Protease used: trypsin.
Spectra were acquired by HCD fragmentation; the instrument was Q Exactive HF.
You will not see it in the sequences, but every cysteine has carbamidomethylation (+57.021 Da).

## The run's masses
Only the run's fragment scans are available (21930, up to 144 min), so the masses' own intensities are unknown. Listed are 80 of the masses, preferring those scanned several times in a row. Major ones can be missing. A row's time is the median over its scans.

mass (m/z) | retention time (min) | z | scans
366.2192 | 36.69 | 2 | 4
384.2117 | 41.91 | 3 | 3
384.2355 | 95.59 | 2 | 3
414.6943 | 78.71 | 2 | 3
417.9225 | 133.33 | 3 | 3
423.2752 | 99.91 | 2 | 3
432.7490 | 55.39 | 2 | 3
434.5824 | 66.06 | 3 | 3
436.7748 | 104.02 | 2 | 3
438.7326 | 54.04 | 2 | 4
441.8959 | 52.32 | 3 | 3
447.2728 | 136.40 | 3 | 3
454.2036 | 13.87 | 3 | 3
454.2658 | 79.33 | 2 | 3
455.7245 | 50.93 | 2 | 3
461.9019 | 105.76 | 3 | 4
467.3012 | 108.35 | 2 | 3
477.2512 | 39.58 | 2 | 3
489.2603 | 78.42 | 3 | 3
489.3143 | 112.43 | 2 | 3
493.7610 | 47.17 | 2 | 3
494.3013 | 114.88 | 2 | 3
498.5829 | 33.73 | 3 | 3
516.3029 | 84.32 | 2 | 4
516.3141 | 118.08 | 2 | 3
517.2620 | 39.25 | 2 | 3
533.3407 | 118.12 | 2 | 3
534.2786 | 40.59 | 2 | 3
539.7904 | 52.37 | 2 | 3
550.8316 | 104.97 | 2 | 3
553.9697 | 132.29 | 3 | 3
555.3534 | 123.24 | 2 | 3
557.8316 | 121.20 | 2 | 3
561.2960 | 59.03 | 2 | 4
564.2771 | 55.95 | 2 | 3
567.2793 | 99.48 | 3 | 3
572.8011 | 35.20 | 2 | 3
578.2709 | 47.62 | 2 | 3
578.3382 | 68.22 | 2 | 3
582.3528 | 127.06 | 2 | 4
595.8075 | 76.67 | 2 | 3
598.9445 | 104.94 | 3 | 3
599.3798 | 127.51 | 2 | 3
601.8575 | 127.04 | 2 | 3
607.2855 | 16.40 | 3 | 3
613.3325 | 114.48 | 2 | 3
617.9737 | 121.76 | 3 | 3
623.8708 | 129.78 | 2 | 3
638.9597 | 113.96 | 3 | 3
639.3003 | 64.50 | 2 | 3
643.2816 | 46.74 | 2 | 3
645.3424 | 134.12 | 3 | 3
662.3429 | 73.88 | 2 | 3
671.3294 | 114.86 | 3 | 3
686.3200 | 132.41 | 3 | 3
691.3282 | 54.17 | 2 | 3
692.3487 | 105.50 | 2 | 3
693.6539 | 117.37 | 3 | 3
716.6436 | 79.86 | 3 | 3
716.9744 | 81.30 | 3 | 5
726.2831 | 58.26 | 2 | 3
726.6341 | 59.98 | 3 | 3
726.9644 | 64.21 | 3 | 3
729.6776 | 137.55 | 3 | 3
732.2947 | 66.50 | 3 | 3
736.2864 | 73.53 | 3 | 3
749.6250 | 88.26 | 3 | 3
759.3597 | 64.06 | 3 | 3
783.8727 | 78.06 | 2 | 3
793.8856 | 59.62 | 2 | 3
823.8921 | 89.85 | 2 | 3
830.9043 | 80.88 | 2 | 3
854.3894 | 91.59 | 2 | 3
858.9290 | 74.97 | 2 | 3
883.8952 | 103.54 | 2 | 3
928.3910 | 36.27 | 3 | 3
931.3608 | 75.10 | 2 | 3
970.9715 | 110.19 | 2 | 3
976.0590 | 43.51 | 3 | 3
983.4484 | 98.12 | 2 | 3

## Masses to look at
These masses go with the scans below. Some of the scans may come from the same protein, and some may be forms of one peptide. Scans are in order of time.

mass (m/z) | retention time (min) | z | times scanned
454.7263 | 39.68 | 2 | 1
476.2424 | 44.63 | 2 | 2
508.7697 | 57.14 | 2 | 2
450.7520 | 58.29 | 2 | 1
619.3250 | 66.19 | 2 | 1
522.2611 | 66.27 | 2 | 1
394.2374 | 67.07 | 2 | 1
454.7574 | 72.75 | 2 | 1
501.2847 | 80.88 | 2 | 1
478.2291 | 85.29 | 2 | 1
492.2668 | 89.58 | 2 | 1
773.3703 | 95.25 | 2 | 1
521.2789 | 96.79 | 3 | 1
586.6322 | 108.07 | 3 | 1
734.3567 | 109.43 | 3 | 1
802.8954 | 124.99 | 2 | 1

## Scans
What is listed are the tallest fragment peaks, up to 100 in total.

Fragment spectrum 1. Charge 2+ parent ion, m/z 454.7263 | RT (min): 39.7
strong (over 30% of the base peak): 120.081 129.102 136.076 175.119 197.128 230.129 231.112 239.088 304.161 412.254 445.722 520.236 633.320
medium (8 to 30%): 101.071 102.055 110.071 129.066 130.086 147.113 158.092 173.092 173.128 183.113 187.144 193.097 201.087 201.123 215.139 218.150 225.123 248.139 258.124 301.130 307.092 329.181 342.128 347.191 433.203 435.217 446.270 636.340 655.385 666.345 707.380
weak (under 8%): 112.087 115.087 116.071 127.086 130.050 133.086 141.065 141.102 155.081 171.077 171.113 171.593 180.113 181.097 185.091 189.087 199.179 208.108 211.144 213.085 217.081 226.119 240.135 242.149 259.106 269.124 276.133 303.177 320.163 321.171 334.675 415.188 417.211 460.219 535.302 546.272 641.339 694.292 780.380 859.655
Sequence: QFLSEER (99%)
Interpreted peaks: 520.24 (y4) | 445.72 (parent-18^2) | 633.32 (y5) | 175.12 (y1) | 304.16 (y2) | 120.08 (immonium F) | 102.06 (immonium E) | 433.20 (y3) | 258.12 (b2-18) | 101.07 (a1) | 158.09 (y1-17) | 248.14 (a2) | 780.38 (y6) | 276.13 (b2) | 259.11 (b2-17) | 112.09 (immonium R-17)

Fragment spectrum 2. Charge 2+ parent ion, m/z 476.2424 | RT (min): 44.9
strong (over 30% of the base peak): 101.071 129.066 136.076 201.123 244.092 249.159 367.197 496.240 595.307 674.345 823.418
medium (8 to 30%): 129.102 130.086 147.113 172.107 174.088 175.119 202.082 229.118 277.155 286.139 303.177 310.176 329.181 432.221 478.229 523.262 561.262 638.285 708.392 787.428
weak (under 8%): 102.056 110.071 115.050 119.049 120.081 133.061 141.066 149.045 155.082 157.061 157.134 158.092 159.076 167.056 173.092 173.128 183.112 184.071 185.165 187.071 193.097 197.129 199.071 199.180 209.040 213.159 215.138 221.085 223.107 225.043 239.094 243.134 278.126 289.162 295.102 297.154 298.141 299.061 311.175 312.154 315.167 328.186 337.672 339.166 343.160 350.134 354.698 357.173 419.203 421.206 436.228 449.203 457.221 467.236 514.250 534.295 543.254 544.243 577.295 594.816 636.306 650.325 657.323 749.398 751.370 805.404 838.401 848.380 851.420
Sequence: GADIVEGYK (99%)
Interpreted peaks: 101.07 (a2) | 136.08 (immonium Y) | 595.31 (y5) | 129.07 (b2) | 201.12 (DI-28 internal) | 823.42 (y7) | 244.09 (b3) | 496.24 (y4) | 367.20 (y3) | 708.39 (y6) | 229.12 (DI internal) | 147.11 (y1) | 129.10 (y1-18) | 329.18 (a4) | 286.14 (VEG internal) | 478.23 (y4-18) | 130.09 (y1-17) | 310.18 (y2) | 187.07 (AD internal) | 467.24 (parent-18^2) | 328.19 (DIV internal) | 357.17 (b4) | 213.16 (IV internal) | 185.17 (IV-28 internal) | 805.40 (y7-18) | 159.08 (AD-28 internal) | 577.30 (y5-18) | 449.20 (VEGY internal) | 350.13 (EGY internal) | 354.70 (y6^2) | 339.17 (b4-18) | 102.06 (immonium E)

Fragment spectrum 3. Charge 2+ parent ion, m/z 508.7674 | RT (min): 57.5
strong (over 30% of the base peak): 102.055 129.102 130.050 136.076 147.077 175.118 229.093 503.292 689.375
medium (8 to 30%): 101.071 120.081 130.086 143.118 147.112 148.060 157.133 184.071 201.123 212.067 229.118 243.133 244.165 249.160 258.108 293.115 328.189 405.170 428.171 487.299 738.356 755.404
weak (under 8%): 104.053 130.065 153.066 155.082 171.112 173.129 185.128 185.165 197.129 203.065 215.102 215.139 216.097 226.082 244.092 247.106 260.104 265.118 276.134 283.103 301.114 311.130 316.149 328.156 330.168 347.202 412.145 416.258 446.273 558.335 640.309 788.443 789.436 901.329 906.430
Sequence: NNVWGVTAR (99%)
Interpreted peaks: 689.38 (y6) | 229.09 (b2) | 503.29 (y5) | 175.12 (y1) | 212.07 (b2-17) | 347.20 (y3) | 328.16 (b3) | 446.27 (y4) | 788.44 (y7) | 311.13 (b3-17)

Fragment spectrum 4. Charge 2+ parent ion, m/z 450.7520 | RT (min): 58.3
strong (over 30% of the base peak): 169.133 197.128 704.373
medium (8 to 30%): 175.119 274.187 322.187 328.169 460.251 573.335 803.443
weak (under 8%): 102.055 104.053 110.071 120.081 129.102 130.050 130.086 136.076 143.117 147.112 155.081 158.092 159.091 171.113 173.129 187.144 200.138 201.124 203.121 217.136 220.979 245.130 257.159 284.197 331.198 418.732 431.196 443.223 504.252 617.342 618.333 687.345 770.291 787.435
Sequence: PVMIGEVR (99%)
Interpreted peaks: 169.13 (a2) | 704.37 (y6) | 197.13 (b2) | 803.44 (y7) | 573.34 (y5) | 274.19 (y2) | 460.25 (y4) | 175.12 (y1) | 328.17 (b3) | 217.14 (MI-28 internal) | 171.11 (IG internal) | 257.16 (y2-17) | 443.22 (y4-17) | 158.09 (y1-17) | 431.20 (MIGE internal) | 102.06 (immonium E) | 104.05 (immonium M) | 245.13 (MI internal) | 687.35 (y6-17) | 143.12 (IG-28 internal)

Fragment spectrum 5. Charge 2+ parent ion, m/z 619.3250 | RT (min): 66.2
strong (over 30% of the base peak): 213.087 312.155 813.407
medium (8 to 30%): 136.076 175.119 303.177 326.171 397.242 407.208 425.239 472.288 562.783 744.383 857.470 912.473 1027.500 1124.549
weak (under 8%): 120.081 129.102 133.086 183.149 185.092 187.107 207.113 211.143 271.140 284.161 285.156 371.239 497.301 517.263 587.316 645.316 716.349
Sequence: IPDVPEDTPVR (99%)
Interpreted peaks: 813.41 (y7) | 213.09 (PD internal) | 312.16 (PDV internal) | 326.17 (b3) | 562.78 (y10^2) | 397.24 (a4) | 472.29 (y4) | 1027.50 (y9) | 407.21 (y7^2) | 912.47 (y8) | 425.24 (b4) | 1124.55 (y10) | 175.12 (y1) | 183.15 (a2) | 716.35 (y6) | 587.32 (y5) | 185.09 (PD-28 internal) | 285.16 (y5-18^2) | 371.24 (y3) | 211.14 (b2)

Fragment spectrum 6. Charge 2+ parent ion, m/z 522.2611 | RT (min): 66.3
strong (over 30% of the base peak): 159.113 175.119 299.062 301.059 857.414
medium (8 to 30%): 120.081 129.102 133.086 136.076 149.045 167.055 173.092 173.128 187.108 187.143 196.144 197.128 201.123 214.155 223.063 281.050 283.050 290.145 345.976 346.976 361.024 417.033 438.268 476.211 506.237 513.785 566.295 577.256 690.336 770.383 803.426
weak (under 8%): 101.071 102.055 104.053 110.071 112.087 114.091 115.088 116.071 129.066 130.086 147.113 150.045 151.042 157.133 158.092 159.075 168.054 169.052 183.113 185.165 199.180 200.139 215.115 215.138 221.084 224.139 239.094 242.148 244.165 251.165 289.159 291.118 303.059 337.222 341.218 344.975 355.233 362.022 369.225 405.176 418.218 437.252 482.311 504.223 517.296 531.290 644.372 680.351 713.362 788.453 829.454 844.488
Sequence: SVSGFEVYR (99%)
Interpreted peaks: 159.11 (a2) | 857.41 (y7) | 175.12 (y1) | 120.08 (immonium F) | 187.11 (b2) | 136.08 (immonium Y) | 566.30 (y4) | 770.38 (y6) | 158.09 (y1-17) | 437.25 (y3) | 102.06 (immonium E) | 713.36 (y5) | 112.09 (immonium R-17)
Apparently also in the isolation window: QLLLTADDR (2+), giving 242.15 (b2) | 290.15 (y2) | 355.23 (b3) | 405.18 (y3) | 476.21 (y4) | 577.26 (y5) | 803.43 (y7)

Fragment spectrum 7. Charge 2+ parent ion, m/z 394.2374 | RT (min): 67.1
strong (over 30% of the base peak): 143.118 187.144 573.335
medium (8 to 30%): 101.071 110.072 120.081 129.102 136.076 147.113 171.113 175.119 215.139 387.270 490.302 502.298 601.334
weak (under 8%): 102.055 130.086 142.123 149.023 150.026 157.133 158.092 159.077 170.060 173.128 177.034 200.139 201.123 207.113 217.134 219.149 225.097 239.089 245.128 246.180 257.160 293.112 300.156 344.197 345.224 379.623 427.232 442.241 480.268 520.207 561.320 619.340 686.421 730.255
Sequence: TLADIVR (98%)
Interpreted peaks: 187.14 (a2) | 573.34 (y5) | 175.12 (y1) | 387.27 (y3) | 215.14 (b2) | 502.30 (y4) | 257.16 (y2-17) | 158.09 (y1-17) | 686.42 (y6) | 300.16 (LAD internal)

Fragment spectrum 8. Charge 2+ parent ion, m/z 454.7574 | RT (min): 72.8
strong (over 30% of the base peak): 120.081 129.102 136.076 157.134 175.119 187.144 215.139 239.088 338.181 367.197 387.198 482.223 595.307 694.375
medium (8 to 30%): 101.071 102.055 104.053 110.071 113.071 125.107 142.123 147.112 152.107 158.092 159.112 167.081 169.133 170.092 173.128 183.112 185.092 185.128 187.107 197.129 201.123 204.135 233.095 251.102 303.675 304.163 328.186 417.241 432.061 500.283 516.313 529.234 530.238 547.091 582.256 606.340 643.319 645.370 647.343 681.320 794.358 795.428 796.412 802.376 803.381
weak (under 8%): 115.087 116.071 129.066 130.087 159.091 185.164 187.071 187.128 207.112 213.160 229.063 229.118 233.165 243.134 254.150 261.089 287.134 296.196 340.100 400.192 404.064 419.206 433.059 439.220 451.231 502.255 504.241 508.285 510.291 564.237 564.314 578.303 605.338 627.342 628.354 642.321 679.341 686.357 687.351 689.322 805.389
Sequence: LTVLDYGK (99%)
Interpreted peaks: 187.14 (a2) | 694.38 (y6) | 136.08 (immonium Y) | 367.20 (y3) | 595.31 (y5) | 215.14 (b2) | 129.10 (y1-18) | 482.22 (y4) | 204.14 (y2) | 795.43 (y7) | 197.13 (b2-18) | 328.19 (VLD internal) | 147.11 (y1) | 187.11 (y2-17) | 130.09 (y1-17) | 296.20 (b3-18)

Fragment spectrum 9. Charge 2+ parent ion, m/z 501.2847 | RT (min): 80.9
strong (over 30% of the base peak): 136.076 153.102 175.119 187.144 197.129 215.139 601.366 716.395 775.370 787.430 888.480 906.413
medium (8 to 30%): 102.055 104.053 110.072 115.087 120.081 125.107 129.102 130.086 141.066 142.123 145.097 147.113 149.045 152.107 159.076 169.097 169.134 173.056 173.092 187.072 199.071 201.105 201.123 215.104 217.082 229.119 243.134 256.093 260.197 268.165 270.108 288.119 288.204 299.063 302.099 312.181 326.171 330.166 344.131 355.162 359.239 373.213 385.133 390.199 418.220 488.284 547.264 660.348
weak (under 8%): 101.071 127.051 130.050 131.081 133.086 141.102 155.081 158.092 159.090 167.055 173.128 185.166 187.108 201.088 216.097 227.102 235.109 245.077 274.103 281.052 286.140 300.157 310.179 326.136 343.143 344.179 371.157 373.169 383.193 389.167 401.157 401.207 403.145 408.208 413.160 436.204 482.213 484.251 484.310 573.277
Sequence: LTADLEALR (99%)
Interpreted peaks: 787.43 (y7) | 215.14 (b2) | 187.14 (a2) | 197.13 (b2-18) | 888.48 (y8) | 601.37 (y5) | 716.40 (y6) | 175.12 (y1) | 288.12 (TAD internal) | 488.28 (y4) | 270.11 (TAD-18 internal) | 102.06 (immonium E) | 359.24 (y3) | 268.17 (b3-18) | 288.20 (y2) | 300.16 (ADL internal) | 401.21 (b4) | 383.19 (b4-18) | 158.09 (y1-17)

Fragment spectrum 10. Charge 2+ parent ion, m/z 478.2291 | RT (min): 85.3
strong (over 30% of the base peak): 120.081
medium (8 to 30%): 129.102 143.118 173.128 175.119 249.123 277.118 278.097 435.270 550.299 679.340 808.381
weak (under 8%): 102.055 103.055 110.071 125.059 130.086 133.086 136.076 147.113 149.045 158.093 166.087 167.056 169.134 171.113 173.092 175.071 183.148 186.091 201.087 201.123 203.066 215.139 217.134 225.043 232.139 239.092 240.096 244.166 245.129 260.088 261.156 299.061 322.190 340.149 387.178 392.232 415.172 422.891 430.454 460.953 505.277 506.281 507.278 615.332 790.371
Sequence: FEEDLFR (99%)
Interpreted peaks: 120.08 (immonium F) | 679.34 (y5) | 249.12 (a2) | 808.38 (y6) | 435.27 (y3) | 550.30 (y4) | 277.12 (b2) | 175.12 (y1) | 790.37 (y6-18) | 102.06 (immonium E) | 322.19 (y2) | 158.09 (y1-17)

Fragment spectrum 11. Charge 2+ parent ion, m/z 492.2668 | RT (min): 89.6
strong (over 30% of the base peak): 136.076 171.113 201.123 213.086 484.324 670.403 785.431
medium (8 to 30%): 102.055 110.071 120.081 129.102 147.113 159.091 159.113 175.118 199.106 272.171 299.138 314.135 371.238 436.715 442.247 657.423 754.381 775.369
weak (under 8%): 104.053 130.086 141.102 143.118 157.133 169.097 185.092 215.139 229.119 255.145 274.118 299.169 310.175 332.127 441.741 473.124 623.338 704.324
Sequence: TPDWLVPR (99%)
Interpreted peaks: 670.40 (y5) | 785.43 (y6) | 484.32 (y4) | 171.11 (a2) | 272.17 (y2) | 371.24 (y3) | 175.12 (y1) | 159.09 (immonium W) | 314.14 (b3) | 199.11 (b2) | 441.74 (y7^2) | 255.15 (y2-17)

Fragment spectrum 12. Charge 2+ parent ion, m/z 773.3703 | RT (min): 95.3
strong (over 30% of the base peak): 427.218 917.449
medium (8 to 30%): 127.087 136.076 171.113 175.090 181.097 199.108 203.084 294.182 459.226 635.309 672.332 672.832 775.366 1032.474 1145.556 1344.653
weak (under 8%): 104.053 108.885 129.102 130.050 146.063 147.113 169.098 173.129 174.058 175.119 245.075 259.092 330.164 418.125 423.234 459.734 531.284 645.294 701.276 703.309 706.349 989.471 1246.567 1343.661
Sequence: AMPTLDPNAPDFTR (99%)
Interpreted peaks: 917.45 (y8) | 427.22 (PTLD internal) | 199.11 (PT internal) | 672.83 (y12^2 13C) | 672.33 (y12^2) | 1032.47 (y9) | 171.11 (PT-28 internal) | 181.10 (PT-18 internal) | 175.09 (a2) | 635.31 (y5) | 459.23 (y8^2) | 1145.56 (y10) | 203.08 (b2) | 423.23 (y3) | 1343.66 (y12) | 175.12 (y1) | 706.35 (y6) | 104.05 (immonium M) | 169.10 (AP internal) | 330.16 (TLD internal)

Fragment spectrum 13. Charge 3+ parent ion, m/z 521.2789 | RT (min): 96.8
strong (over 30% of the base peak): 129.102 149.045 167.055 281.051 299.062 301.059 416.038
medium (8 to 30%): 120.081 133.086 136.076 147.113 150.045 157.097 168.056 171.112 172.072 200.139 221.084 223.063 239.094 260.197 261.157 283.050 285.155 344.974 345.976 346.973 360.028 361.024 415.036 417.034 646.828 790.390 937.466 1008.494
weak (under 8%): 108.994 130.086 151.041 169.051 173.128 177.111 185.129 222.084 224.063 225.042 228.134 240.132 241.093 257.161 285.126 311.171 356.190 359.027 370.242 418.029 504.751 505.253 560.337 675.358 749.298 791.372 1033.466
Sequence: GVIGNIAFDDKGDLK (99%)
Interpreted peaks: 129.10 (a2) | 1008.49 (y9) | 285.16 (IGN internal) | 260.20 (y2) | 937.47 (y8) | 157.10 (b2) | 147.11 (y1) | 120.08 (immonium F) | 646.83 (y12^2) | 790.39 (y7) | 356.19 (GNIA internal) | 560.34 (y5) | 130.09 (y1-17) | 504.75 (y9^2) | 675.36 (y6)

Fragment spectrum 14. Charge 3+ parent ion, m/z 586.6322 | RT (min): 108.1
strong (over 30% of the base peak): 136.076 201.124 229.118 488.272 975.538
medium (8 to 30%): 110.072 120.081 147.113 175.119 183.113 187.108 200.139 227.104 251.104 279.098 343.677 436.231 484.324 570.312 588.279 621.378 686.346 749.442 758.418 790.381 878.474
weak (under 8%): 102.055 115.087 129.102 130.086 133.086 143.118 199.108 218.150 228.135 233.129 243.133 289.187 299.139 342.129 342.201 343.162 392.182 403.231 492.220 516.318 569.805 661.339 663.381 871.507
Sequence: DLLDYYPEGAHPIVR (99%)
Interpreted peaks: 201.12 (a2) | 488.27 (y9^2) | 136.08 (immonium Y) | 975.54 (y9) | 229.12 (b2) | 484.32 (y4) | 251.10 (DY-28 internal) | 175.12 (y1) | 279.10 (DY internal) | 749.44 (y7) | 110.07 (immonium H) | 621.38 (y5) | 227.10 (PE internal) | 569.81 (y10^2) | 199.11 (PE-28 internal) | 392.18 (LDY internal) | 102.06 (immonium E) | 492.22 (PEGAH internal) | 342.20 (b3)

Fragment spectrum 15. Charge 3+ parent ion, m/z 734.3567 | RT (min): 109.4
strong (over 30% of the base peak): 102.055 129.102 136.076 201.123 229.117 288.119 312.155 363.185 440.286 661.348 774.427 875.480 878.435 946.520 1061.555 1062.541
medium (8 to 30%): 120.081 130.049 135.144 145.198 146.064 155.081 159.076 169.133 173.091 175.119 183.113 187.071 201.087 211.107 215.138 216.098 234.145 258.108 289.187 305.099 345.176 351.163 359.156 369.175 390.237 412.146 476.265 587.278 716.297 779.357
Sequence: EVTGEAEGNGPVDATLNAIESK (99%)
Interpreted peaks: 201.12 (a2) | 1061.56 (y10) | 661.35 (y6) | 875.48 (y8) | 229.12 (b2) | 363.19 (y3) | 288.12 (TGE internal) | 312.16 (b3-18) | 774.43 (y7) | 102.06 (a1) | 129.10 (y1-18) | 946.52 (y9) | 476.27 (y4) | 345.18 (y3-18) | 716.30 (b7) | 159.08 (TG internal) | 155.08 (GP internal) | 258.11 (GEA internal) | 215.14 (TL internal) | 201.09 (EA internal) | 173.09 (y3-18^2) | 369.18 (b4-18) | 187.07 (GE internal) | 211.11 (b2-18) | 587.28 (b6) | 359.16 (TGEA internal) | 234.15 (y2)

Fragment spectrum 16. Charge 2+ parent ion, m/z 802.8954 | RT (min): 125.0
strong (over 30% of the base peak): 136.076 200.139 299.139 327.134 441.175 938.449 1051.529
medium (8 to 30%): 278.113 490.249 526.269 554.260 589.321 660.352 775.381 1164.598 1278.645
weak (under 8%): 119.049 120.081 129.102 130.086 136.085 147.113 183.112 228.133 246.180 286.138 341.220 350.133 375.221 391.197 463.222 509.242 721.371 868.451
Sequence: YYNIIYDAVDEVK (99%)
Interpreted peaks: 136.08 (immonium Y) | 299.14 (a2) | 441.18 (b3) | 938.45 (y8) | 1051.53 (y9) | 327.13 (b2) | 200.14 (NI-28 internal) | 1278.65 (y11) | 278.11 (YN internal) | 660.35 (y6) | 526.27 (y9^2) | 490.25 (y4) | 1164.60 (y10) | 554.26 (b4) | 775.38 (y7) | 589.32 (y5) | 228.13 (NI internal) | 147.11 (y1) | 375.22 (y3) | 246.18 (y2) | 350.13 (YDA internal) | 129.10 (y1-18) | 341.22 (NII internal) | 721.37 (y12^2) | 130.09 (y1-17) | 286.14 (DAV internal) | 391.20 (YNI internal)

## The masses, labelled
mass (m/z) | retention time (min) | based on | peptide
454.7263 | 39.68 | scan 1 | QFLSEER
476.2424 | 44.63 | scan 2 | GADIVEGYK
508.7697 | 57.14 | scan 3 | NNVWGVTAR
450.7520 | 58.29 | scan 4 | PVMIGEVR
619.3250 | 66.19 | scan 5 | IPDVPEDTPVR
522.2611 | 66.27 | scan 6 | SVSGFEVYR
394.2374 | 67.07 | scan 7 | TLADIVR
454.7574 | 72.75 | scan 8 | LTVLDYGK
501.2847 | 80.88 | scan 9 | LTADLEALR
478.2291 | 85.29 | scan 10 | FEEDLFR
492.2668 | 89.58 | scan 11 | TPDWLVPR
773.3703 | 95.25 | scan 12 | AMPTLDPNAPDFTR
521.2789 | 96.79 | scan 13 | GVIGNIAFDDKGDLK
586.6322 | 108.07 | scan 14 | DLLDYYPEGAHPIVR
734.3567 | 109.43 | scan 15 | EVTGEAEGNGPVDATLNAIESK
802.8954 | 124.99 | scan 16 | YYNIIYDAVDEVK